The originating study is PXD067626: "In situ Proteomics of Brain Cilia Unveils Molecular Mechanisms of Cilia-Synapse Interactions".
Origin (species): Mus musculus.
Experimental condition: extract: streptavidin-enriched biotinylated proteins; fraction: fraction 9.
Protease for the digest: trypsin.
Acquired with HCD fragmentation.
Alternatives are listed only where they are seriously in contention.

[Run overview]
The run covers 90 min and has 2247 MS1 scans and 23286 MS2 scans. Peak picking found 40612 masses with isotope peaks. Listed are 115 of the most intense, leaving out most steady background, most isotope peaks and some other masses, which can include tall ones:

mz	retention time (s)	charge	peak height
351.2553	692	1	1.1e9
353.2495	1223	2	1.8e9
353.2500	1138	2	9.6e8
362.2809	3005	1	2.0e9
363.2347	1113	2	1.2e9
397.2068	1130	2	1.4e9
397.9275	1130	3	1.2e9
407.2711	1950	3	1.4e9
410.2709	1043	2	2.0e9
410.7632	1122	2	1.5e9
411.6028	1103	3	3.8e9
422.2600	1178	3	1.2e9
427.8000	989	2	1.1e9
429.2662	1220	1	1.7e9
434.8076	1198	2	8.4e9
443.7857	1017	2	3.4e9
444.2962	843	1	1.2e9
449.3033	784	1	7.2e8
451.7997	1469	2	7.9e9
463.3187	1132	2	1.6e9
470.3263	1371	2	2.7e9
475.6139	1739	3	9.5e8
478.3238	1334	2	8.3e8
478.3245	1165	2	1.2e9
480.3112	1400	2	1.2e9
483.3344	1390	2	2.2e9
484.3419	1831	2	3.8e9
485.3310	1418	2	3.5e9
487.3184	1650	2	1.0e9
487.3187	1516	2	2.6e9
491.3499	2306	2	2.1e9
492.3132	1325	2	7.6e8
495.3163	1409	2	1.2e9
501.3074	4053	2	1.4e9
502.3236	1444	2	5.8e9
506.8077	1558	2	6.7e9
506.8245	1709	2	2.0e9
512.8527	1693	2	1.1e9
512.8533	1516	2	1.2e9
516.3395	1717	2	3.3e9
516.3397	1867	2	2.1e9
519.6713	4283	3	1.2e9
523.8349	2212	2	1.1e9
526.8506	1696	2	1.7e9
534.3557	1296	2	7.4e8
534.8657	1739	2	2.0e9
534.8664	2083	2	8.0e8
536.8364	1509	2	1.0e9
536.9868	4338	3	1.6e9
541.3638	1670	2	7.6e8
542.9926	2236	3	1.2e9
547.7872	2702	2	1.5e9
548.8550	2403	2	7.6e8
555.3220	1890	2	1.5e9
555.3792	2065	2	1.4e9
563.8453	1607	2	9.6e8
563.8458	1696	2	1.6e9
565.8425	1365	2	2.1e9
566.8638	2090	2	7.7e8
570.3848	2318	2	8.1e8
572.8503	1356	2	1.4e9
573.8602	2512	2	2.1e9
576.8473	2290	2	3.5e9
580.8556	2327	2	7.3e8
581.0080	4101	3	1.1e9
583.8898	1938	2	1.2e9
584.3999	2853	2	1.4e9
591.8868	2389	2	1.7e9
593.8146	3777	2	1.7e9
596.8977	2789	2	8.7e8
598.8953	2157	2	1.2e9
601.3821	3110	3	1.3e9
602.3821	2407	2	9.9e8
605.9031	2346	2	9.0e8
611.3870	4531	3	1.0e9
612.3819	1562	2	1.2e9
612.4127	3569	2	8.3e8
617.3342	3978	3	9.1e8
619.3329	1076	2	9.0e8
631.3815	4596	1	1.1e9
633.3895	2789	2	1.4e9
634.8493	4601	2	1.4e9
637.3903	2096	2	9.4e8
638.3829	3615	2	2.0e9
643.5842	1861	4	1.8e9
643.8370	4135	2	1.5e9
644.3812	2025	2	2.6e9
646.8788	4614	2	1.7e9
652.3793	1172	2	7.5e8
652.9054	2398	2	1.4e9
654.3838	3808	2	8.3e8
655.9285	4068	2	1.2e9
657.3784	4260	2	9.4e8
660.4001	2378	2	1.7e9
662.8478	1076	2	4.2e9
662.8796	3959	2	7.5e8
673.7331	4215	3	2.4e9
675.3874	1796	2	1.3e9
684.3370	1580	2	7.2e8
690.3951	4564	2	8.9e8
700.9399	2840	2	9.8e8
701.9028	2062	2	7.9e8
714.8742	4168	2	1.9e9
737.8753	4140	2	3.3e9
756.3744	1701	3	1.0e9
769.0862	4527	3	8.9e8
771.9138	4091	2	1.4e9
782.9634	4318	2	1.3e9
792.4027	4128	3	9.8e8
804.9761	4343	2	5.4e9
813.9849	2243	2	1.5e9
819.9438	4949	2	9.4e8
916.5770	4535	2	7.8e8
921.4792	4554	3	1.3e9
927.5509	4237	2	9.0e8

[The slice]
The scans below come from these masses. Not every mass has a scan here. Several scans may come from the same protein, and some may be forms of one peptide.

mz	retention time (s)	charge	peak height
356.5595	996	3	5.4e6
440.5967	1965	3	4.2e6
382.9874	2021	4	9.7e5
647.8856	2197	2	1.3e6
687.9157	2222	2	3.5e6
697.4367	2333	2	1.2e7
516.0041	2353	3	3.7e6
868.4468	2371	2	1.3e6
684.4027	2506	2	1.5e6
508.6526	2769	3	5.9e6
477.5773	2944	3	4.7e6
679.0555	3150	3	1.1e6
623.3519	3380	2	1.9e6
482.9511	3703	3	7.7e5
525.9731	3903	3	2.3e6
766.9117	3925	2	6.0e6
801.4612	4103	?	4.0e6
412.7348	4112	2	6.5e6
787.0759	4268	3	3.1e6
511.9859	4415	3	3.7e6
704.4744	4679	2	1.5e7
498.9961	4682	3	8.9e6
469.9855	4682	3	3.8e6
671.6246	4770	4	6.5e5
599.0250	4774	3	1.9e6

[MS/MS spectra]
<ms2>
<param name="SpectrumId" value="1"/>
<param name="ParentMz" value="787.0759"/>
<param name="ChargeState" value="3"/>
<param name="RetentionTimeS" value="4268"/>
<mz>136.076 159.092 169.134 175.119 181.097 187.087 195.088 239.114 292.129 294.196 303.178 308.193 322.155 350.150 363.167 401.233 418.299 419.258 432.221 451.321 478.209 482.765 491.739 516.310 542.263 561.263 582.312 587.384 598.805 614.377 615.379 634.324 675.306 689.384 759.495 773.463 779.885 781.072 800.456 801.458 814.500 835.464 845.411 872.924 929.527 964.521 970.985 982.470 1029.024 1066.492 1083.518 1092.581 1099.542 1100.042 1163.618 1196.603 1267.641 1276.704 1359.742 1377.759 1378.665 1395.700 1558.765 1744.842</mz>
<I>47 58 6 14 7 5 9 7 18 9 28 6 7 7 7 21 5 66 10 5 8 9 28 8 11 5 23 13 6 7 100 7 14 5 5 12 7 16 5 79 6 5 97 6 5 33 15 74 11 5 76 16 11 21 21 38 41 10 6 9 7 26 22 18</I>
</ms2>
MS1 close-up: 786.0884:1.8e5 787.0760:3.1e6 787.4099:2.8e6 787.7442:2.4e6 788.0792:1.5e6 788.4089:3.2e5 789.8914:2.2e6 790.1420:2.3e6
Interpreted peaks:
  136.08 imm. Y
  159.09 imm. W
  175.12 y(1)
  195.09 internal HG
  239.11 internal TH
  292.13 internal YQ
  303.18 y(2)
  322.16 internal WY-CO
  350.15 internal WY
  363.17 internal YQA
  419.26 b(1)
  432.22 y(3)
  478.21 internal WYQ
  491.74 y(8)²⁺
  516.31 b(2)
  542.26 y(9)²⁺
  561.26 y(4)
  587.38 a(3)
  598.81 y(10)²⁺
  615.38 b(3)
  634.32 y(11)²⁺
  675.31 y(5)
  773.46 a(4)
  779.89 y(13)²⁺
  781.07 precursor-H2O³⁺
  801.46 b(4)
  845.41 y(7)
  872.92 y(14)²⁺
  964.52 b(5)
  970.99 y(16)²⁺
  982.47 y(8)
  1029.02 b(15)²⁺
  1066.49 y(9)-NH3
  1083.52 y(9)
  1092.58 b(6)
  1163.62 b(7)
  1196.60 y(10)
  1267.64 y(11)
  1276.70 b(8)
  1359.74 b(9)-H2O
  1377.76 b(9)
  1378.67 y(12)-NH3
  1395.70 y(12)
  1558.77 y(13)
  1744.84 y(14)
Candidate: [TMTpro]-NPVWYQALTHGLNEEQR
Match probability: 99%
Protein: Importin-7 (Ipo7, Q9EPL8)

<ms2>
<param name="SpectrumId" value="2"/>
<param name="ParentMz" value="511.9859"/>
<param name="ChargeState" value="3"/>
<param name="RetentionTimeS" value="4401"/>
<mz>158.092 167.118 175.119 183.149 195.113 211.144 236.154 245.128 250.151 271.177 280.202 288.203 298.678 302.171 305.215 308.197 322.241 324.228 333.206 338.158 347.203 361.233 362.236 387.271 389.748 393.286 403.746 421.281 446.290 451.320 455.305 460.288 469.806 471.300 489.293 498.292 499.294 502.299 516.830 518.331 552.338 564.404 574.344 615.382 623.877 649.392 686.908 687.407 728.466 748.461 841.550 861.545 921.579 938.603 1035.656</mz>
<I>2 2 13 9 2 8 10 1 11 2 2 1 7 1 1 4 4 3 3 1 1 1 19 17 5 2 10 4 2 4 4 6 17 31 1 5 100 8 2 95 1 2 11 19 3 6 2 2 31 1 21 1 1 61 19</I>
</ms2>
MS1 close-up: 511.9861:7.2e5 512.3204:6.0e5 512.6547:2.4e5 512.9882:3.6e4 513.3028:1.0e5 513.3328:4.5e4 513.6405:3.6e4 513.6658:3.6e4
Interpreted peaks:
  158.09 y(1)-NH3
  167.12 internal PP-CO
  175.12 y(1)
  183.15 internal PL-CO
  195.11 internal PP
  211.14 internal PL
  250.15 b(2)²⁺
  271.18 y(2)-NH3
  288.20 y(2)
  298.68 b(3)²⁺
  305.22 intact tag
  308.20 y(5)²⁺
  324.23 internal PLL
  347.20 b(4)²⁺
  362.24 b(1)
  387.27 y(3)
  403.75 b(5)²⁺
  421.28 y(7)²⁺
  460.29 b(6)²⁺
  469.81 y(8)²⁺
  471.30 a(2)
  499.29 b(2)
  502.30 y(4)
  516.83 b(7)²⁺
  518.33 y(9)²⁺
  552.34 internal PLLLD
  574.34 b(8)²⁺
  615.38 y(5)
  623.88 b(9)²⁺
  649.39 internal PPLLLD
  728.47 y(6)
  841.55 y(7)
  921.58 y(8)-NH3
  938.60 y(8)
  1035.66 y(9)
Candidate: [TMTpro]-GHPPLLLDVLR
Match probability: 99%
Protein: Peroxisomal membrane protein 11B (Pex11b, Q9Z210)

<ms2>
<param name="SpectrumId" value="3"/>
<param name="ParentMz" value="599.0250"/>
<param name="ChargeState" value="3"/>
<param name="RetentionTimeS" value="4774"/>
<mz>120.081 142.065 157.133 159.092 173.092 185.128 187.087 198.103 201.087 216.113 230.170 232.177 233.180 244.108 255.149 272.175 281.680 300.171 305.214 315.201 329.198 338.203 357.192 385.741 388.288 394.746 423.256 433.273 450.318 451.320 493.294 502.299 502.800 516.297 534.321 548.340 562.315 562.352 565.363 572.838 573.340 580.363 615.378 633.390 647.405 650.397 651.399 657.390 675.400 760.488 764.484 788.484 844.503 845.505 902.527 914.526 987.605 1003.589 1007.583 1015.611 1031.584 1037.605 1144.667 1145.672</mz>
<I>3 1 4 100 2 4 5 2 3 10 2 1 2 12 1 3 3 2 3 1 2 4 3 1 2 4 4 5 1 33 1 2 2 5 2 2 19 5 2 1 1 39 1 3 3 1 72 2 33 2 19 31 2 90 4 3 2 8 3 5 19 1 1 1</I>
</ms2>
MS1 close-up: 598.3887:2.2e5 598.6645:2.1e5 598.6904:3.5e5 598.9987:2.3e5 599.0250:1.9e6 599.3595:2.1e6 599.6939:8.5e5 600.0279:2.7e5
Interpreted peaks:
  157.13 internal LA-CO
  159.09 imm. W
  173.09 internal AE-CO
  185.13 internal LA
  201.09 internal AE
  216.11 internal GW-CO
  244.11 internal GW
  272.18 internal WL-CO
  281.68 y(2)-H2O²⁺
  300.17 internal WL
  305.21 intact tag
  357.19 internal LGW
  433.27 b(1)
  451.32 y(1)
  534.32 a(2)
  562.32 b(2)
  562.35 y(2)-H2O
  580.36 y(2)
  633.39 y(3)-H2O
  647.41 a(3)
  651.40 y(3)
  657.39 b(3)-H2O
  675.40 b(3)
  760.49 a(4)
  764.48 y(4)
  788.48 b(4)
  845.51 b(5)
  1003.59 a(6)
  1007.58 y(6)
  1031.58 b(6)
  1144.67 b(7)
  1145.67 b(7) iso1
Candidate: [TMTpro]-QELLGWLAEK[TMTpro]
Match probability: 99%
Protein: Cytoskeleton-associated protein 5 (Ckap5, A2AGT5)

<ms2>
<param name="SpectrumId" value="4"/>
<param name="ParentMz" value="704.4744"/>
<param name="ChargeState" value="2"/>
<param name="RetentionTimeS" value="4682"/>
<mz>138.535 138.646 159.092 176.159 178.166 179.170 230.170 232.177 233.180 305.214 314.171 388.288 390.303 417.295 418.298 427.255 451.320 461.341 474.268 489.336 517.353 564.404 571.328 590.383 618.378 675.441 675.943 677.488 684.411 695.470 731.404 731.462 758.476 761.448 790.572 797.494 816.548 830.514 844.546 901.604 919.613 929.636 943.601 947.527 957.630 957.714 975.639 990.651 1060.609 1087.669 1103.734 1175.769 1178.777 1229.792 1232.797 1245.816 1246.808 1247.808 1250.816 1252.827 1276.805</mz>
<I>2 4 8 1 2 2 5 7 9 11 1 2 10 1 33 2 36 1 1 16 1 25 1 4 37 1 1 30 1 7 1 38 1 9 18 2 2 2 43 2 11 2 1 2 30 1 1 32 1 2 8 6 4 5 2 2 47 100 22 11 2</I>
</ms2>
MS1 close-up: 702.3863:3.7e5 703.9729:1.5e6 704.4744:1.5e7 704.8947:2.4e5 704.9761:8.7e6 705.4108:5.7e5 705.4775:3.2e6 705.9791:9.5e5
Interpreted peaks:
  305.21 intact tag
  314.17 internal AEI
  390.30 a(1)
  418.30 b(1)
  427.26 internal AEIL
  451.32 y(1)
  461.34 a(2)
  489.34 b(2)
  564.40 y(2)
  590.38 a(3)
  618.38 b(3)
  677.49 y(3)
  695.47 precursor-H2O²⁺
  731.46 b(4)
  790.57 y(4)
  816.55 a(5)
  844.55 b(5)
  901.60 y(5)-H2O
  919.61 y(5)
  929.64 a(6)
  957.63 b(6)
  990.65 y(6)
Candidate: [TMTpro]-LAEILLK[TMTpro]
Match probability: 98%
Protein: Importin-7 (Ipo7, Q9EPL8) (or a close relative)

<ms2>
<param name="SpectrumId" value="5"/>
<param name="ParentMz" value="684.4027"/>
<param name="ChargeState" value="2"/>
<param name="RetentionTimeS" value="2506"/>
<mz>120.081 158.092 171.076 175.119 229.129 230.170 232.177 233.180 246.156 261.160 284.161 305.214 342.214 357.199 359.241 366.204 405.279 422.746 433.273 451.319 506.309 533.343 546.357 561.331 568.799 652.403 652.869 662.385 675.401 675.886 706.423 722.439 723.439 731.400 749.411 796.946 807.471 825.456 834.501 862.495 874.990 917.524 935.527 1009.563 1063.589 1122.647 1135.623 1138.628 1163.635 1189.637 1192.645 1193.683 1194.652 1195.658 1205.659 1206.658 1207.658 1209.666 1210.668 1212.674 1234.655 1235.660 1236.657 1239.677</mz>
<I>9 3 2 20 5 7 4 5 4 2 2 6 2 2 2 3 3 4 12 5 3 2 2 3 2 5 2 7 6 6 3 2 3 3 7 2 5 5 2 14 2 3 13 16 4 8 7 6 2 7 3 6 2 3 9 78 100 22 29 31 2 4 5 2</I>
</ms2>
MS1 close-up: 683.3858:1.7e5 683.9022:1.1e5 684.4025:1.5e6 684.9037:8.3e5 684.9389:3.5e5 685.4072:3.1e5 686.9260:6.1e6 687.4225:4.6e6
Interpreted peaks:
  120.08 imm. F
  158.09 y(1)-NH3
  175.12 y(1)
  229.13 y(2)-NH3
  246.16 y(2)
  305.21 intact tag
  342.21 y(3)-NH3
  359.24 y(3)
  405.28 a(1)
  433.27 b(1)
  506.31 y(4)
  561.33 b(2)
  662.39 b(3)
  675.40 precursor-H2O²⁺
  675.89 precursor-NH3²⁺
  706.42 y(6)
  731.40 b(4)-H2O
  749.41 b(4)
  807.47 y(7)
  834.50 a(5)
  862.50 b(5)
  917.52 y(8)-H2O
  935.53 y(8)
  1009.56 b(6)
  1122.65 b(7)
  1193.68 b(8)
Candidate: [TMTpro]-QQTSLFIAR
Match probability: 99%
Protein: Cytoskeleton-associated protein 5 (Ckap5, A2AGT5)

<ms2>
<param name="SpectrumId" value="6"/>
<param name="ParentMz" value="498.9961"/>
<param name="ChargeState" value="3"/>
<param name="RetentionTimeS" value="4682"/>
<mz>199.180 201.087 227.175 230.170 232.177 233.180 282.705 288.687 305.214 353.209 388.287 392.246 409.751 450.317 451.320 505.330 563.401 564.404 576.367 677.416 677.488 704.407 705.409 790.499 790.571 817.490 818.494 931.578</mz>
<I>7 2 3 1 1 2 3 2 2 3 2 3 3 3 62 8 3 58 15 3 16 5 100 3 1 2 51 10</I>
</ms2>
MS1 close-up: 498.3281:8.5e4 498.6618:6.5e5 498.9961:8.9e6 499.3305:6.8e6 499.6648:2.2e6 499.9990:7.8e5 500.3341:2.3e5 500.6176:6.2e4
Compared with scan 4, the neutral mass is about 87.03 Da heavier. The peaks in common include scan 4's y(1), y(2), y(3) and y(4). Shifted by that mass: that scan's b(1) to 505.33 (b(2) here), b(2) to 576.37 (b(3) here), b(3) to 705.41 (b(4) here), b(4) to 818.49 (b(5) here), b(5) to 931.58 (b(6) here).
Interpreted peaks:
  199.18 internal IL-CO
  201.09 internal AE
  227.18 internal IL
  282.71 y(2)²⁺
  305.21 intact tag
  392.25 b(1)
  451.32 y(1)
  505.33 b(2)
  564.40 y(2)
  576.37 b(3)
  677.42 a(4)
  677.49 y(3)
  705.41 b(4)
  790.50 a(5)
  790.57 y(4)
  818.49 b(5)
  931.58 b(6)
Candidate: [TMTpro]-SLAEILLK[TMTpro]
Match probability: 99%
Protein: Importin-7 (Ipo7, Q9EPL8) (or a close relative)

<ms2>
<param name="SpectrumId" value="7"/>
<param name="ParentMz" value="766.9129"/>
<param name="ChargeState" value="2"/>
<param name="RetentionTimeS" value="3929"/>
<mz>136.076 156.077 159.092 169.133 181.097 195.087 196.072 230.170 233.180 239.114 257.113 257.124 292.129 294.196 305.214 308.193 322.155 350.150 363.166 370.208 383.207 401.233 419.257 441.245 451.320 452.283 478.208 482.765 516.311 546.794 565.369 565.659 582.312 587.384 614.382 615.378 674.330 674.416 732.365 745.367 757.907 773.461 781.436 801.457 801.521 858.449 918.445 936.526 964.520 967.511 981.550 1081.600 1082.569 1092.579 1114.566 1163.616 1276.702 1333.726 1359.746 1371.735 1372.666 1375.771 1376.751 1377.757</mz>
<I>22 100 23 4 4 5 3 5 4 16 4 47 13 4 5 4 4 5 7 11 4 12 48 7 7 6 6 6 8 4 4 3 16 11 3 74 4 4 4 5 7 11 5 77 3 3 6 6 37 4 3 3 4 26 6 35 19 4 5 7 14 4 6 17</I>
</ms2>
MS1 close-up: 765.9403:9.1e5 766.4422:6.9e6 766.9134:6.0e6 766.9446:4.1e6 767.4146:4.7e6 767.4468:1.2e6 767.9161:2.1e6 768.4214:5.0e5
Against scan 1, this peptide measures about 826.39 Da lighter. Recurring here: that scan's b(2), b(3), b(4), b(5), b(6), b(7), b(8) and b(9). Moved by the same mass: that scan's y(8) to 156.08 (y(1) here), y(9) to 257.12 (y(2) here), y(10) to 370.21 (y(3) here), y(11) to 441.25 (y(4) here), y(13) to 732.37 (y(6) here).
Interpreted peaks:
  136.08 imm. Y
  156.08 y(1)
  159.09 imm. W
  239.11 y(2)-H2O
  257.12 y(2)
  292.13 internal YQ
  305.21 intact tag
  322.16 internal WY-CO
  350.15 internal WY
  363.17 internal YQA
  370.21 y(3)
  383.21 internal PVW
  419.26 b(1)
  441.25 y(4)
  478.21 internal WYQ
  516.31 b(2)
  587.38 a(3)
  615.38 b(3)
  674.33 internal PVWYQ
  732.37 y(6)
  745.37 internal PVWYQA
  757.91 precursor-H2O²⁺
  773.46 a(4)
  801.46 b(4)
  918.45 y(7)
  936.53 a(5)
  964.52 b(5)
  1092.58 b(6)
  1114.57 y(9)
  1163.62 b(7)
  1276.70 b(8)
  1359.75 b(9)-H2O
  1377.76 b(9)
Candidate: [TMTpro]-NPVWYQALTH
Match probability: 99%
Protein: Importin-7 (Ipo7, Q9EPL8)

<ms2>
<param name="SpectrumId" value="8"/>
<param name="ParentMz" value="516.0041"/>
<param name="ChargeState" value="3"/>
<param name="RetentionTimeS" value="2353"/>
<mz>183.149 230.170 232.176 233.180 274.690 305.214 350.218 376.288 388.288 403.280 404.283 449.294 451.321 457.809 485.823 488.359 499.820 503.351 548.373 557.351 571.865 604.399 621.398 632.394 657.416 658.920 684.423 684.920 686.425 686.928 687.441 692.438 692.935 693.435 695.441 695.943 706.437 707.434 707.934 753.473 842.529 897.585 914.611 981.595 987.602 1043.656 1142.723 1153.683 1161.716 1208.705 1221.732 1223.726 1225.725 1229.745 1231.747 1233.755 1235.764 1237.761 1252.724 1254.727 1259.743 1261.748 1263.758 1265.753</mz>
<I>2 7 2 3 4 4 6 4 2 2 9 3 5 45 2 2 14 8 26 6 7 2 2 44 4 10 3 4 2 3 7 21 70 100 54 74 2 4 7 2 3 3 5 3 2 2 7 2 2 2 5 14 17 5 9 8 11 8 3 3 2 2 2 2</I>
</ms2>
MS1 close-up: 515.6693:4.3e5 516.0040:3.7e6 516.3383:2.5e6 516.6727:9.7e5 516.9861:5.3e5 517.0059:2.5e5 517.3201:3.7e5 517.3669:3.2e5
Interpreted peaks:
  274.69 y(2)²⁺
  305.21 intact tag
  376.29 a(1)
  404.28 b(1)
  449.29 y(5)-NH3²⁺
  451.32 y(1)
  457.81 y(5)²⁺
  499.82 b(6)²⁺
  503.35 b(2)
  548.37 y(2)
  571.87 y(7)²⁺
  604.40 a(3)
  632.39 b(3)
  687.44 y(3)-NH3
  842.53 b(5)
  897.59 y(5)-NH3
  914.61 y(5)
  1043.66 y(6)
  1142.72 y(7)
Candidate: [TMTpro]-VVEPIRPK[TMTpro]
Match probability: 99%
Protein: 2-aminoethanethiol dioxygenase (Ado, Q6PDY2)

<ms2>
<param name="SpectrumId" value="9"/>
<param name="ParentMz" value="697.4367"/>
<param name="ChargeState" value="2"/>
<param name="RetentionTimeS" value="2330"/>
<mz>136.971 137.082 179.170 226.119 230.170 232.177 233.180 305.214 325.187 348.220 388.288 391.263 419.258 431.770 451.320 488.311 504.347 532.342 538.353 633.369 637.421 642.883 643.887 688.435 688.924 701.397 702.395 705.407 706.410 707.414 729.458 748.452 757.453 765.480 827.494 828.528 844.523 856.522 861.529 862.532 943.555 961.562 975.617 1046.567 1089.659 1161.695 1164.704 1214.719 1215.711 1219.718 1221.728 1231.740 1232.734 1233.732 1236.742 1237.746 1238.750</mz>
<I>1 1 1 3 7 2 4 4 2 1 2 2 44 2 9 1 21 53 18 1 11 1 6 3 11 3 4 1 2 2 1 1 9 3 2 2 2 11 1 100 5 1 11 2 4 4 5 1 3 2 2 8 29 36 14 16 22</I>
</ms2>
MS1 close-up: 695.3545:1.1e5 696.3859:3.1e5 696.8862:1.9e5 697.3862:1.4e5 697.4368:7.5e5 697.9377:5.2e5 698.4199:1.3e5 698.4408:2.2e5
Interpreted peaks:
  226.12 internal PQ
  305.21 intact tag
  325.19 internal PQV
  391.26 a(1)
  419.26 b(1)
  431.77 y(5)²⁺
  451.32 y(1)
  488.31 y(6)²⁺
  504.35 a(2)
  532.34 b(2)
  538.35 y(2)
  637.42 y(3)
  688.44 precursor-H2O²⁺
  688.92 precursor-NH3²⁺
  729.46 a(4)
  748.45 y(4)-NH3
  757.45 b(4)
  765.48 y(4)
  828.53 a(5)
  844.52 y(5)-H2O
  856.52 b(5)
  862.53 y(5)
  943.56 b(6)
  975.62 y(6)
Candidate: [TMTpro]-NIPQVSK[TMTpro]
Match probability: 99%
Protein: ArfGAP with dual PH domains 1 (Adap1, E9PY16)

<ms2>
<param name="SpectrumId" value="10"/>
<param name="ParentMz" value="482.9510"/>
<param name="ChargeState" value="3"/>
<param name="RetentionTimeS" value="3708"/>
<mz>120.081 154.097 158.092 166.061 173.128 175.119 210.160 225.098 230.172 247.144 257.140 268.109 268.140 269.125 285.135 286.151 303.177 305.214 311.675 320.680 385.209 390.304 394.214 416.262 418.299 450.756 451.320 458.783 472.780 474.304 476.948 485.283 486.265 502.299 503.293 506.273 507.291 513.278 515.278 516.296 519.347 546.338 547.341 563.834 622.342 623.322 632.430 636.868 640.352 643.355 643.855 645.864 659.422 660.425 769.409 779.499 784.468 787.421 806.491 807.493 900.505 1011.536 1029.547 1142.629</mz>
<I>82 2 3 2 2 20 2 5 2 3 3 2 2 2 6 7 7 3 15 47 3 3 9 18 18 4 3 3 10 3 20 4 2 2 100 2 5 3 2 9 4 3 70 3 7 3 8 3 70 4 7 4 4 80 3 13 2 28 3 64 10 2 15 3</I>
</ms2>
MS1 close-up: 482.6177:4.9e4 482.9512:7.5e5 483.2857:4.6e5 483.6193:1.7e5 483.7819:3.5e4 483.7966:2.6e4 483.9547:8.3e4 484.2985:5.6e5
Interpreted peaks:
  120.08 imm. F
  158.09 y(1)-NH3
  175.12 y(1)
  225.10 internal HS
  257.14 internal FH-CO
  285.14 internal FH
  286.15 y(2)-NH3
  303.18 y(2)
  305.21 intact tag
  311.68 y(5)-H2O²⁺
  320.68 y(5)²⁺
  385.21 y(6)-H2O²⁺
  390.30 a(1)
  394.21 y(6)²⁺
  416.26 y(3)
  418.30 b(1)
  450.76 y(7)²⁺
  472.78 b(5)²⁺
  476.95 precursor-H2O³⁺
  485.28 y(4)-H2O
  486.27 y(4)-NH3
  503.29 y(4)
  506.27 y(8)-H2O²⁺
  507.29 b(6)-H2O²⁺
  515.28 y(8)²⁺
  516.30 b(6)²⁺
  519.35 a(2)
  547.34 b(2)
  563.83 b(7)-H2O²⁺
  622.34 y(5)-H2O
  623.32 y(5)-NH3
  632.43 a(3)
  636.87 b(8)²⁺
  640.35 y(5)
  660.43 b(3)
  769.41 y(6)-H2O
  779.50 a(4)
  787.42 y(6)
  807.49 b(4)
  900.51 y(7)
  1011.54 y(8)-H2O
  1029.55 y(8)
Candidate: [TMTpro]-LELFHSIQR
Match probability: 99%
Protein: Islet cell autoantigen 1 (Ica1, P97411)

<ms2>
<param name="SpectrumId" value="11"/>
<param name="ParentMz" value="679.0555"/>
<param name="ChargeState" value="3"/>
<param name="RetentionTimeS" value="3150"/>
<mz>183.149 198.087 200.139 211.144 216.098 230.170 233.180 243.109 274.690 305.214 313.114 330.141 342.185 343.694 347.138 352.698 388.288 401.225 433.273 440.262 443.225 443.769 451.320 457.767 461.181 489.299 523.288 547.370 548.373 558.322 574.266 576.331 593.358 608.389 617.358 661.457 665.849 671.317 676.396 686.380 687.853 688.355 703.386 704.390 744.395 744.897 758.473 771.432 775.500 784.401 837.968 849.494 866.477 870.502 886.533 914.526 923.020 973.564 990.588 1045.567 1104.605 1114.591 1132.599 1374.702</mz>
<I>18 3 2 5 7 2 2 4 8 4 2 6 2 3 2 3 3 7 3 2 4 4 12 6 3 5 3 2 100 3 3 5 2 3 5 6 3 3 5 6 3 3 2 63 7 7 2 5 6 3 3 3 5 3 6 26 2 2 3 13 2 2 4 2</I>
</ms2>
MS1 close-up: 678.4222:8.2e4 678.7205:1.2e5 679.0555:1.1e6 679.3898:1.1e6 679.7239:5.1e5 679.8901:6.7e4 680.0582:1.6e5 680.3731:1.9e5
Interpreted peaks:
  183.15 internal PI-CO
  198.09 internal SQ-H2O
  211.14 internal PI
  216.10 internal SQ
  243.11 internal QN
  274.69 y(2)²⁺
  305.21 intact tag
  330.14 internal SQN
  342.19 internal PIM
  347.14 internal MSQ
  443.23 internal SQNL
  443.77 y(5)-NH3²⁺
  451.32 y(1)
  461.18 internal MSQN
  489.30 b(2)
  548.37 y(2)
  558.32 b(3)-H2O
  576.33 b(3)
  661.46 y(3)
  671.32 internal PIMSQN
  676.40 a(4)
  686.38 b(4)-H2O
  704.39 b(4)
  758.47 y(4)-NH3
  775.50 y(4)
  886.53 y(5)-NH3
  914.53 b(6)
  973.56 y(6)-NH3
  990.59 y(6)
  1045.57 b(7)
  1104.61 y(7)-NH3
  1114.59 b(8)-H2O
  1132.60 b(8)
  1374.70 b(10)
Candidate: [TMTpro]-PSSQPIMSQNLPK[TMTpro]
Match probability: 99%
Protein: SLIT-ROBO Rho GTPase-activating protein 2 (Srgap2, Q91Z67)

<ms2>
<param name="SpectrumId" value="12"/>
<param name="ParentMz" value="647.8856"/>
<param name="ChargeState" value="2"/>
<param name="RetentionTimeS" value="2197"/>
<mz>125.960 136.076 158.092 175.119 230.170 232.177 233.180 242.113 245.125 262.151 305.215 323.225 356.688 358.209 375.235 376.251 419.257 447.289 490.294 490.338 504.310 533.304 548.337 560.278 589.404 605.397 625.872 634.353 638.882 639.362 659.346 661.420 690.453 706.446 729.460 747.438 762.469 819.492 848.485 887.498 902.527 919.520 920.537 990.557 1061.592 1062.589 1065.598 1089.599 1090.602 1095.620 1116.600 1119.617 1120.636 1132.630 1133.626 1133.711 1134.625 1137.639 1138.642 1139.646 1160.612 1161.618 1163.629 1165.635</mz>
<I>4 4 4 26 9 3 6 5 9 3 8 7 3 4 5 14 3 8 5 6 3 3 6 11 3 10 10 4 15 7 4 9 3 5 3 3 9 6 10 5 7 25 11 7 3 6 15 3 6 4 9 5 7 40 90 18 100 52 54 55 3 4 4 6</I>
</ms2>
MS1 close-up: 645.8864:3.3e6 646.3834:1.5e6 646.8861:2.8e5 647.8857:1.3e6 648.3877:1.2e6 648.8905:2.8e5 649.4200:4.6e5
Interpreted peaks:
  158.09 y(1)-NH3
  175.12 y(1)
  245.13 y(2)-NH3
  262.15 y(2)
  305.22 intact tag
  358.21 y(3)-NH3
  375.24 y(3)
  376.25 b(1)
  447.29 b(2)
  533.30 y(5)
  548.34 b(3)
  634.35 y(6)
  638.88 precursor-H2O²⁺
  661.42 b(4)
  747.44 y(7)
  762.47 b(5)
  819.49 b(6)
  848.49 y(8)
  902.53 b(7)-H2O
  919.52 y(9)
  920.54 b(7)
Candidate: [TMTpro]-AATITGTLSR
Match probability: 99%
Protein: Adhesion G protein-coupled receptor B3 (Adgrb3, Q80ZF8)

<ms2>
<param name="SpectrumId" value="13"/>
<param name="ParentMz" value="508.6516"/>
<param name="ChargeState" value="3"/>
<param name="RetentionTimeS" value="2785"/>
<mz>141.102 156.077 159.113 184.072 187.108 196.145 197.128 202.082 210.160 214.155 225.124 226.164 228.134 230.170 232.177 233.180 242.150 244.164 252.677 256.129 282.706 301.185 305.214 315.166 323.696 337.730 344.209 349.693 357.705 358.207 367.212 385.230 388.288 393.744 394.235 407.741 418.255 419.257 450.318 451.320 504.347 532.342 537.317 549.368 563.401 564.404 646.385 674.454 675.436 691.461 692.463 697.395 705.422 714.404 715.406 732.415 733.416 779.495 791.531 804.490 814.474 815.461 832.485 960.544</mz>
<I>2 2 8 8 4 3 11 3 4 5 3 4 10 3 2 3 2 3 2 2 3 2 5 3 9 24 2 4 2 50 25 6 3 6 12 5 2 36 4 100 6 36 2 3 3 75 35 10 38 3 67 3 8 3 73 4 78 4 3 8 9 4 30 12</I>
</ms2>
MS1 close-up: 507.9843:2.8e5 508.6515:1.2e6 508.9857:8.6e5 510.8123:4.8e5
Interpreted peaks:
  159.11 internal SV-CO
  184.07 internal NS-H2O
  187.11 internal SV
  202.08 internal NS
  214.16 internal QL-CO
  226.16 y(1)²⁺
  228.13 internal IN
  242.15 internal QL
  282.71 y(2)²⁺
  305.21 intact tag
  315.17 internal INS
  419.26 b(1)
  451.32 y(1)
  504.35 a(2)
  532.34 b(2)
  564.40 y(2)
  646.39 b(3)
  674.45 y(3)-H2O
  675.44 y(3)-NH3
  692.46 y(3)
  705.42 a(4)
  715.41 b(4)-H2O
  733.42 b(4)
  791.53 y(4)
  804.49 a(5)
  814.47 b(5)-H2O
  815.46 b(5)-NH3
  832.49 b(5)
  960.54 b(6)
Candidate: [TMTpro]-NINSVQLK[TMTpro]
Match probability: 99%
Protein: Cytoskeleton-associated protein 5 (Ckap5, A2AGT5)

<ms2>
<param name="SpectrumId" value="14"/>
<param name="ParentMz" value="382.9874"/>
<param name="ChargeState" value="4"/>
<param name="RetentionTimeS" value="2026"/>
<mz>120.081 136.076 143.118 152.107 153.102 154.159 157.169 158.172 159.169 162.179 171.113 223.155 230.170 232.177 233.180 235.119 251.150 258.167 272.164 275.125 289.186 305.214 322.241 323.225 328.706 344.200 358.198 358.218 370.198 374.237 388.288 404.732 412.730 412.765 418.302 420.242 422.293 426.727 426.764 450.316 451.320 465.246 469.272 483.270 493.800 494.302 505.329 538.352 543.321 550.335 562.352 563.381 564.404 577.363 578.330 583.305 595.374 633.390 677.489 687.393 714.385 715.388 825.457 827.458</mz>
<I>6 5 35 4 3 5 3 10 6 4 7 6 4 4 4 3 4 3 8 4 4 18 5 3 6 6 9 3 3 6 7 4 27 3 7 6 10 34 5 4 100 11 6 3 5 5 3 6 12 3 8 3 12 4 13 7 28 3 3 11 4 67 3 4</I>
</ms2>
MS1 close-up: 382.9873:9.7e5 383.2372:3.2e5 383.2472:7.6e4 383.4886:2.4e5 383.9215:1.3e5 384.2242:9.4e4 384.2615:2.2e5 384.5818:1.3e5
Interpreted peaks:
  223.16 internal IH-CO
  251.15 internal IH
  275.13 internal HH
  305.21 intact tag
  358.20 b(3)²⁺
  426.73 b(4)²⁺
  451.32 y(1)
  465.25 b(1)
  483.27 b(5)²⁺
  550.34 a(2)
  564.40 y(2)
  578.33 b(2)
  677.49 y(3)
  687.39 a(3)
  715.39 b(3)
Candidate: [TMTpro]-C[Carbamidomethyl]IHHIIK[TMTpro]
Match probability: 98%
Protein: Importin-7 (Ipo7, Q9EPL8) (or a close relative)

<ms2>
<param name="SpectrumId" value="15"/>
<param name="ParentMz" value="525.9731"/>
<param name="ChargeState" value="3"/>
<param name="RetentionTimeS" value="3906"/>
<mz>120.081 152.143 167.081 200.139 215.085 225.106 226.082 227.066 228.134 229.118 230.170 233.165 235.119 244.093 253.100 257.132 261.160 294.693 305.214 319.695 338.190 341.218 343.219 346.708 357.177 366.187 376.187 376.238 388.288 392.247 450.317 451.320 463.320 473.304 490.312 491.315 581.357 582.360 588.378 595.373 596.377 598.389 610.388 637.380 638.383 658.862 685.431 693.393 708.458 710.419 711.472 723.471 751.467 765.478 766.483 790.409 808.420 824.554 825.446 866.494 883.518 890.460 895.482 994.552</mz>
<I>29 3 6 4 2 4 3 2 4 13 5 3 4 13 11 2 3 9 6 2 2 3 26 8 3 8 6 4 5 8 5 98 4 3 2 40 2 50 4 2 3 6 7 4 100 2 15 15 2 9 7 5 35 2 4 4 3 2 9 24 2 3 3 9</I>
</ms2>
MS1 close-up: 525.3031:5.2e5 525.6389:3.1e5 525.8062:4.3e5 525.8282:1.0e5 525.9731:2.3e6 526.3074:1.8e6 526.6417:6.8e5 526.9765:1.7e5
Interpreted peaks:
  120.08 imm. F
  229.12 internal LD
  233.17 internal FL-CO
  244.09 internal DQ
  261.16 internal FL
  305.21 intact tag
  357.18 internal LDQ
  376.19 internal FLD
  392.25 b(1)
  451.32 y(1)
  463.32 a(2)
  473.30 b(2)-H2O
  491.32 b(2)
  582.36 y(2)
  610.39 a(3)
  638.38 b(3)
  693.39 y(3)-NH3
  710.42 y(3)
  723.47 a(4)
  751.47 b(4)
  808.42 y(4)-NH3
  825.45 y(4)
  866.49 b(5)
  994.55 b(6)
Candidate: [TMTpro]-SVFLDQMK[TMTpro]
Match probability: 99%
Protein: eIF5-mimic protein 1 (Bzw2, Q91VK1)

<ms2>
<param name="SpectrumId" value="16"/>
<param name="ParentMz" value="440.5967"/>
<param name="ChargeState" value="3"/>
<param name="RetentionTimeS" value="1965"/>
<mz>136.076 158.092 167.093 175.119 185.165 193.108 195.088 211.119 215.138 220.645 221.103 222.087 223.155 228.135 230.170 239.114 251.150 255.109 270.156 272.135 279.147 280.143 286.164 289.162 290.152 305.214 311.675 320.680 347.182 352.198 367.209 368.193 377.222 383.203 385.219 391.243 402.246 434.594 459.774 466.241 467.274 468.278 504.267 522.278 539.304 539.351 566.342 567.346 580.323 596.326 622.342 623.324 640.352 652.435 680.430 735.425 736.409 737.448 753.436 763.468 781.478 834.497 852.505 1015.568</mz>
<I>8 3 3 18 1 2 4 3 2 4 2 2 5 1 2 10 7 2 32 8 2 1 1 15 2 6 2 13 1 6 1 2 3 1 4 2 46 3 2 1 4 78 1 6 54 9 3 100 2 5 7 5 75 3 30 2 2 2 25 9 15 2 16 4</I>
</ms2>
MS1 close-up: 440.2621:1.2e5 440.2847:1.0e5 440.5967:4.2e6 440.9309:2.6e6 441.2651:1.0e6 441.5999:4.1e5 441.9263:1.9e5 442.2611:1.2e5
Interpreted peaks:
  136.08 imm. Y
  158.09 y(1)-NH3
  175.12 y(1)
  211.12 internal TH-CO
  215.14 internal IT
  221.10 internal TH-H2O
  223.16 internal HL-CO
  228.14 internal LN
  239.11 internal TH
  251.15 internal HL
  270.16 y(4)²⁺
  272.14 y(2)-NH3
  289.16 y(2)
  305.21 intact tag
  311.68 y(5)-H2O²⁺
  320.68 y(5)²⁺
  352.20 internal ITH
  377.22 y(6)²⁺
  385.22 y(3)-NH3
  402.25 y(3)
  434.59 precursor-H2O³⁺
  459.77 b(5)²⁺
  466.24 internal THLN
  468.28 b(1)
  522.28 y(4)-NH3
  539.30 y(4)
  539.35 a(2)
  567.35 b(2)
  622.34 y(5)-H2O
  623.32 y(5)-NH3
  640.35 y(5)
  652.44 a(3)
  680.43 b(3)
  735.43 y(6)-H2O
  736.41 y(6)-NH3
  753.44 y(6)
  763.47 b(4)-H2O
  781.48 b(4)
  834.50 y(7)-H2O
  852.51 y(7)
Candidate: [TMTpro]-YVITHLNR
Match probability: 99%
Protein: Rho GTPase-activating protein 5 (Arhgap5, P97393)

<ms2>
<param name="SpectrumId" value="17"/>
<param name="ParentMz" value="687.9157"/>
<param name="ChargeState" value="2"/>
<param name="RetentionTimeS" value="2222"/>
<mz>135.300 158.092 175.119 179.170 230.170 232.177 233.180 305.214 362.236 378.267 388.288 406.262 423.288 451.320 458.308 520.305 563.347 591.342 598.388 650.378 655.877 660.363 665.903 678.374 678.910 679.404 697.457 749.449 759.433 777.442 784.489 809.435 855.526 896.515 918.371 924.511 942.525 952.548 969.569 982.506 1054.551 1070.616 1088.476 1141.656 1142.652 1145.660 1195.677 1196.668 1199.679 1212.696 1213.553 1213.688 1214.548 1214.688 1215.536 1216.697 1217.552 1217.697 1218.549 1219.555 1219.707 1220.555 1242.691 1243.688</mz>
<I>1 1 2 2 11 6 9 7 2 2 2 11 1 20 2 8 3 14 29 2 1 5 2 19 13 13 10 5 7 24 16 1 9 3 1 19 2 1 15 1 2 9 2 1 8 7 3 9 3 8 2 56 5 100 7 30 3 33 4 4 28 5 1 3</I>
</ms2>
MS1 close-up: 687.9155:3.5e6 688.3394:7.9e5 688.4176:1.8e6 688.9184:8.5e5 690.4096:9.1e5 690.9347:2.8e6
Interpreted peaks:
  305.21 intact tag
  378.27 a(1)
  406.26 b(1)
  451.32 y(1)
  520.31 b(2)
  563.35 a(3)
  591.34 b(3)
  598.39 y(2)
  650.38 a(4)
  660.36 b(4)-H2O
  678.37 b(4)
  678.91 precursor-H2O²⁺
  679.40 precursor-NH3²⁺
  697.46 y(3)
  749.45 a(5)
  759.43 b(5)-H2O
  777.44 b(5)
  784.49 y(4)
  855.53 y(5)
  896.52 a(6)
  924.51 b(6)
  952.55 y(6)-NH3
  969.57 y(6)
Candidate: [TMTpro]-TNASVFK[TMTpro]
Match probability: 99%
Protein: SLIT-ROBO Rho GTPase-activating protein 2 (Srgap2, Q91Z67) (or a close relative)

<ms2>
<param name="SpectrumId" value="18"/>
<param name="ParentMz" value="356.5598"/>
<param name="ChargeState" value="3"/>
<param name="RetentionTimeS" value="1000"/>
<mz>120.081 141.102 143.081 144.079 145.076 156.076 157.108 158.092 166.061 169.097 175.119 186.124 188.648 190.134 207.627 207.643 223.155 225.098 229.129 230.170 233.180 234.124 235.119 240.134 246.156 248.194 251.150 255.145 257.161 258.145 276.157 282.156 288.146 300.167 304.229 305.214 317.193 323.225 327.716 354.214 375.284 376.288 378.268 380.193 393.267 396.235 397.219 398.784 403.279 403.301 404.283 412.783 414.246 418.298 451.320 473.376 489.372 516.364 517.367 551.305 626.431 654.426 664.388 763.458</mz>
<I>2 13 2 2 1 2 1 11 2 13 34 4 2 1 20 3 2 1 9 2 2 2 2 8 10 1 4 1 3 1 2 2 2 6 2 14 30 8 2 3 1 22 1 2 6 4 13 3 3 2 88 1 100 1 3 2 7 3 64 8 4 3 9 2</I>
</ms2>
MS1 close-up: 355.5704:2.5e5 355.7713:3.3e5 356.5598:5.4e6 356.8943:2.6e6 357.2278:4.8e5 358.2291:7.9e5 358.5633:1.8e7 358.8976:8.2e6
Interpreted peaks:
  141.10 internal PA-CO
  143.08 internal AA
  157.11 y(1)-H2O
  158.09 y(1)-NH3
  169.10 internal PA
  175.12 y(1)
  207.63 y(4)²⁺
  229.13 y(2)-NH3
  235.12 internal HP
  240.13 internal PAA
  246.16 y(2)
  276.16 y(5)²⁺
  300.17 y(3)-NH3
  305.21 intact tag
  317.19 y(3)
  327.72 b(3)²⁺
  396.24 y(4)-H2O
  397.22 y(4)-NH3
  414.25 y(4)
  418.30 b(1)
  489.37 a(2)
  517.37 b(2)
  551.31 y(5)
  626.43 a(3)
  654.43 b(3)
Candidate: [TMTpro]-IVHPAAR
Match probability: 99%
Protein: Obscurin-like protein 1 (Obsl1, D3YYU8)

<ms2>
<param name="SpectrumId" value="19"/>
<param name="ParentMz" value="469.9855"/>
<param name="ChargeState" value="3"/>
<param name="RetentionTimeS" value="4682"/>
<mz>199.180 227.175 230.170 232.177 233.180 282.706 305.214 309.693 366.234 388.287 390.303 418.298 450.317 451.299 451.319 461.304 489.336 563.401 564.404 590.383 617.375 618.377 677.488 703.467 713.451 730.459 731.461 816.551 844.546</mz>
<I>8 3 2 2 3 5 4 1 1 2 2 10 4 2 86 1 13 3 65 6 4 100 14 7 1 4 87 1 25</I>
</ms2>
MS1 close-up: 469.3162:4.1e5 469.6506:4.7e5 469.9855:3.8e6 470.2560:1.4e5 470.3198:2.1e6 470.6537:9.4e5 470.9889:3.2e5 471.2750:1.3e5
Same neutral mass as scan 4, at another charge and at about the same time. The peaks in common include that scan's b(1), b(2), b(3), b(4), b(5), y(1), y(2) and y(3).
Interpreted peaks:
  199.18 internal IL-CO
  227.18 internal IL
  282.71 y(2)²⁺
  305.21 intact tag
  390.30 a(1)
  418.30 b(1)
  451.32 y(1)
  489.34 b(2)
  564.40 y(2)
  590.38 a(3)
  618.38 b(3)
  677.49 y(3)
  703.47 a(4)
  713.45 b(4)-H2O
  731.46 b(4)
  816.55 a(5)
  844.55 b(5)
Candidate: [TMTpro]-LAEILLK[TMTpro]
Match probability: 98%
Protein: Importin-7 (Ipo7, Q9EPL8) (or a close relative)

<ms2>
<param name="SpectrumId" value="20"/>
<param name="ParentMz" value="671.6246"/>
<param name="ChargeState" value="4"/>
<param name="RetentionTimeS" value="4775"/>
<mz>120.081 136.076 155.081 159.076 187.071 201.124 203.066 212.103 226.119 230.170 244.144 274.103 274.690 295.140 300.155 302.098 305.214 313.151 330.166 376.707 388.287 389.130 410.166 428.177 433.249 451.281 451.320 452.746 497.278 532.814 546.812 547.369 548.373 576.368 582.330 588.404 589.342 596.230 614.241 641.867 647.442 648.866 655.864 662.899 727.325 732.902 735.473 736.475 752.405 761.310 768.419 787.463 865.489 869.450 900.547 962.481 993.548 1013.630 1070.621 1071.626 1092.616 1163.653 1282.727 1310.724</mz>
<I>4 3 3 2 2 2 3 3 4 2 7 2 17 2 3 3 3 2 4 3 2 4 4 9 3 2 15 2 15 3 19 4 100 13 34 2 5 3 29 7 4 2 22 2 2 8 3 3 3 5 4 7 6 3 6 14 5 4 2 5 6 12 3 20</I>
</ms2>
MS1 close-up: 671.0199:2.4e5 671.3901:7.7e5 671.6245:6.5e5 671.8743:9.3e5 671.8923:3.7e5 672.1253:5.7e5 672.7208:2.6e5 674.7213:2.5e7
Interpreted peaks:
  120.08 imm. F
  136.08 imm. Y
  155.08 internal PG
  159.08 internal AS
  187.07 internal DA
  203.07 internal SD
  226.12 internal PGA
  274.10 internal ASD
  274.69 y(2)²⁺
  300.16 internal ADL
  302.10 internal DAD
  305.21 intact tag
  313.15 internal PGAS
  376.71 b(3)²⁺
  389.13 internal SDAD
  428.18 internal PGASD
  433.25 b(4)²⁺
  451.32 y(1)
  497.28 b(5)²⁺
  546.81 b(6)²⁺
  548.37 y(2)
  582.33 b(7)²⁺
  589.34 b(2)
  647.44 y(3)
  655.86 b(8)²⁺
  732.90 b(10)²⁺
  752.41 b(3)
  768.42 b(11)²⁺
  865.49 b(4)
  869.45 b(13)²⁺
  962.48 b(15)²⁺
  993.55 b(5)
  1092.62 b(6)
  1163.65 b(7)
  1282.73 a(8)
  1310.72 b(8)
Candidate: [TMTpro]-FHYLQVAFPGASDADLVPK[TMTpro]
Match probability: 99%
Protein: ArfGAP with dual PH domains 1 (Adap1, E9PY16)

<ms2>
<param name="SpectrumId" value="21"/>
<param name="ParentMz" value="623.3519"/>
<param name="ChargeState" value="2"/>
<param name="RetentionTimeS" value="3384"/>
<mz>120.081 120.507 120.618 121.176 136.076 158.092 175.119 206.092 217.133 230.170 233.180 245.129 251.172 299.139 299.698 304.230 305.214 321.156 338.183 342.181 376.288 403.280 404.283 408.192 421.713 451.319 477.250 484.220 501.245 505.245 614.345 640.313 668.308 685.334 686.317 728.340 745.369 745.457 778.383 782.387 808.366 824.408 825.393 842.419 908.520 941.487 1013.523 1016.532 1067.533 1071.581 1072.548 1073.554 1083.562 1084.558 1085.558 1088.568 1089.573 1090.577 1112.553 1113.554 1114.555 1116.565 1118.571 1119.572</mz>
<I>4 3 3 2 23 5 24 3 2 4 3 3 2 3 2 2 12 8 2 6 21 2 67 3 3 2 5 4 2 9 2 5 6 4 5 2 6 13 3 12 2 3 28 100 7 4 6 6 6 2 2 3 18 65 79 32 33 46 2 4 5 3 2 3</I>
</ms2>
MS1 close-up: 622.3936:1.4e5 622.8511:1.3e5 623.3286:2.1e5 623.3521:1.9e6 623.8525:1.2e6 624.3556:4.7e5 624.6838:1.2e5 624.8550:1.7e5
Interpreted peaks:
  120.08 imm. F
  136.08 imm. Y
  158.09 y(1)-NH3
  175.12 y(1)
  217.13 internal PF-CO
  245.13 internal PF
  305.21 intact tag
  321.16 y(2)-NH3
  338.18 y(2)
  342.18 internal PPF
  376.29 a(1)
  404.28 b(1)
  408.19 internal PFY
  421.71 y(6)²⁺
  484.22 y(3)-NH3
  501.25 y(3)
  505.25 internal PPFY
  614.35 precursor-H2O²⁺
  668.31 internal PPFYY
  728.34 y(5)-NH3
  745.37 y(5)
  745.46 b(4)
  825.39 y(6)-NH3
  842.42 y(6)
  908.52 b(5)
  1071.58 b(6)
Candidate: [TMTpro]-VPPFYYR
Match probability: 98%
Protein: ArfGAP with dual PH domains 1 (Adap1, E9PY16)

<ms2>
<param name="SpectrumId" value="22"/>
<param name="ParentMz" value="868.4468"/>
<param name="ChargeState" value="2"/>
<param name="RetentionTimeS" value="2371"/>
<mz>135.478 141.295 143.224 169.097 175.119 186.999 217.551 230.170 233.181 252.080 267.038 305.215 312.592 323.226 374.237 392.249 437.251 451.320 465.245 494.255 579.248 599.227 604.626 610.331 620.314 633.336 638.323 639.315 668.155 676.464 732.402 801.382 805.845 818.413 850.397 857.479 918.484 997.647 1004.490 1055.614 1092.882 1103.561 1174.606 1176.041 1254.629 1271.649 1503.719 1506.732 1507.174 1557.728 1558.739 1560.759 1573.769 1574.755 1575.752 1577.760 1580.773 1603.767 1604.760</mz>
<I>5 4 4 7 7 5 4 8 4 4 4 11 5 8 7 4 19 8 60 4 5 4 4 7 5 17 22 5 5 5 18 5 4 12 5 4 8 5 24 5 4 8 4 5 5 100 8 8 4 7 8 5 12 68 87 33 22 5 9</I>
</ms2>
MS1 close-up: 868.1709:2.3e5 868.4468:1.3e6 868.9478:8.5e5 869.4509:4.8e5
Interpreted peaks:
  175.12 y(1)
  305.22 intact tag
  437.25 a(1)
  465.25 b(1)
  633.34 b(3)
  732.40 b(4)
  801.38 y(9)-NH3
  818.41 y(9)
  918.48 b(5)
  1004.49 y(10)
  1103.56 y(11)
  1174.61 y(12)
  1254.63 y(13)-NH3
  1271.65 y(13)
Candidate: [TMTpro]-C[Carbamidomethyl]PAVWNGSGAVSAR
Match probability: 90%
Protein: Syntaxin-binding protein 3 (Stxbp3, Q60770)

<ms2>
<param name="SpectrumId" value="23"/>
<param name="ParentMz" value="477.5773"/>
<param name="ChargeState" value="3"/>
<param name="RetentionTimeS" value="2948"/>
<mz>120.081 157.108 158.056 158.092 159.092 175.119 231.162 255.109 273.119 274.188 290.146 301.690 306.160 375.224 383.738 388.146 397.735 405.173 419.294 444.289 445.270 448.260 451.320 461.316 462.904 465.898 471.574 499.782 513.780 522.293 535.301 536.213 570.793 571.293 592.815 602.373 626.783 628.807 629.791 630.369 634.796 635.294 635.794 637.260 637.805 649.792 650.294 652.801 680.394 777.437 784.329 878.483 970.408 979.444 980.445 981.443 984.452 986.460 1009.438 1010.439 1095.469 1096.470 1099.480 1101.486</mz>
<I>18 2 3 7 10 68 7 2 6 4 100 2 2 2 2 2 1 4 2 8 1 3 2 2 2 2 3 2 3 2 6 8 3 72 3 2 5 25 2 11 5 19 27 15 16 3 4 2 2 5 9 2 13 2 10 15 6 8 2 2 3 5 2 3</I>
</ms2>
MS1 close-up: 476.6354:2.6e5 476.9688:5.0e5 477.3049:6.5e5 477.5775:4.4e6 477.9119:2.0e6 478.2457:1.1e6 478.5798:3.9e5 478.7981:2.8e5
Interpreted peaks:
  120.08 imm. F
  157.11 y(1)-H2O
  158.09 y(1)-NH3
  159.09 imm. W
  175.12 y(1)
  231.16 b(1)²⁺
  273.12 y(2)-NH3
  290.15 y(2)
  388.15 y(3)-NH3
  397.74 b(3)²⁺
  405.17 y(3)
  448.26 b(4)²⁺
  461.32 b(1)
  471.57 precursor-H2O³⁺
  513.78 b(5)²⁺
  536.21 y(4)
  571.29 b(6)²⁺
  628.81 b(7)²⁺
  630.37 b(2)-NH3
  637.26 y(5)
  777.44 b(3)-NH3
  784.33 y(6)
  878.48 b(4)-NH3
  970.41 y(7)
Candidate: [TMTpro]-RWFTMDDR
Match probability: 99%
Protein: ArfGAP with dual PH domains 1 (Adap1, E9PY16)

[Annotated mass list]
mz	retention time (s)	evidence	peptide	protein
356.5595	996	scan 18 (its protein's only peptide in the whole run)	[TMTpro]-IVHPAAR	Obsl1 (rests on one peptide)
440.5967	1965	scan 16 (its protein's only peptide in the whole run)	[TMTpro]-YVITHLNR	Arhgap5 (rests on one peptide)
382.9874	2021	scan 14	[TMTpro]-C[Carbamidomethyl]IHHIIK[TMTpro]	Ipo7 (or a close relative)
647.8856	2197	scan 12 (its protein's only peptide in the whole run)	[TMTpro]-AATITGTLSR	Adgrb3 (rests on one peptide)
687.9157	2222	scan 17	[TMTpro]-TNASVFK[TMTpro]	Srgap2 (or a close relative)
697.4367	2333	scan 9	[TMTpro]-NIPQVSK[TMTpro]	Adap1
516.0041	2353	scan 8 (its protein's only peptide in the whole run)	[TMTpro]-VVEPIRPK[TMTpro]	Ado (rests on one peptide)
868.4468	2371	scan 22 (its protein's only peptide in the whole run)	[TMTpro]-C[Carbamidomethyl]PAVWNGSGAVSAR	Stxbp3 (rests on one peptide)
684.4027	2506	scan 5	[TMTpro]-QQTSLFIAR	Ckap5
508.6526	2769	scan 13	[TMTpro]-NINSVQLK[TMTpro]	Ckap5
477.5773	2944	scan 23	[TMTpro]-RWFTMDDR	Adap1
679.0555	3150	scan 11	[TMTpro]-PSSQPIMSQNLPK[TMTpro]	Srgap2
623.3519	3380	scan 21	[TMTpro]-VPPFYYR	Adap1
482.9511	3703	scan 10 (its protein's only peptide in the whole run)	[TMTpro]-LELFHSIQR	Ica1 (rests on one peptide)
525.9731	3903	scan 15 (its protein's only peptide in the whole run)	[TMTpro]-SVFLDQMK[TMTpro]	Bzw2 (rests on one peptide)
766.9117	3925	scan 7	[TMTpro]-NPVWYQALTH	Ipo7
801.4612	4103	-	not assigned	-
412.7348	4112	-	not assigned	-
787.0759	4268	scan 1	[TMTpro]-NPVWYQALTHGLNEEQR	Ipo7
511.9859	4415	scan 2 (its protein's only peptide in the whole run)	[TMTpro]-GHPPLLLDVLR	Pex11b (rests on one peptide)
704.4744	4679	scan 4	[TMTpro]-LAEILLK[TMTpro]	Ipo7 (or a close relative)
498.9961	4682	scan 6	[TMTpro]-SLAEILLK[TMTpro]	Ipo7 (or a close relative)
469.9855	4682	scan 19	[TMTpro]-LAEILLK[TMTpro]	Ipo7 (or a close relative)
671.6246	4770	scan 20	[TMTpro]-FHYLQVAFPGASDADLVPK[TMTpro]	Adap1
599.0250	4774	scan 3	[TMTpro]-QELLGWLAEK[TMTpro]	Ckap5

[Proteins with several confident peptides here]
- Scans 1, 4, 6, 7, 14 and 19: 5 peptides of Importin-7 (Ipo7, Q9EPL8). These scans cover residues 113-119, 438-445 and 973-989 of its 1038 residues. 3 of the peptides could also come from a close relative.
- Scans 3, 5 and 13: 3 peptides of Cytoskeleton-associated protein 5 (Ckap5, A2AGT5). These scans cover residues 205-212, 414-422 and 996-1005 of its 2032 residues.
- Scans 9, 20, 21 and 23: 4 peptides of ArfGAP with dual PH domains 1 (Adap1, E9PY16). These scans cover residues 50-56, 89-95, 230-248 and 273-280 of its 374 residues.
- Scans 11 and 17: 2 peptides of SLIT-ROBO Rho GTPase-activating protein 2 (Srgap2, Q91Z67). These scans cover residues 260-266 and 875-887 of its 1071 residues. 1 of the peptides could also come from a close relative.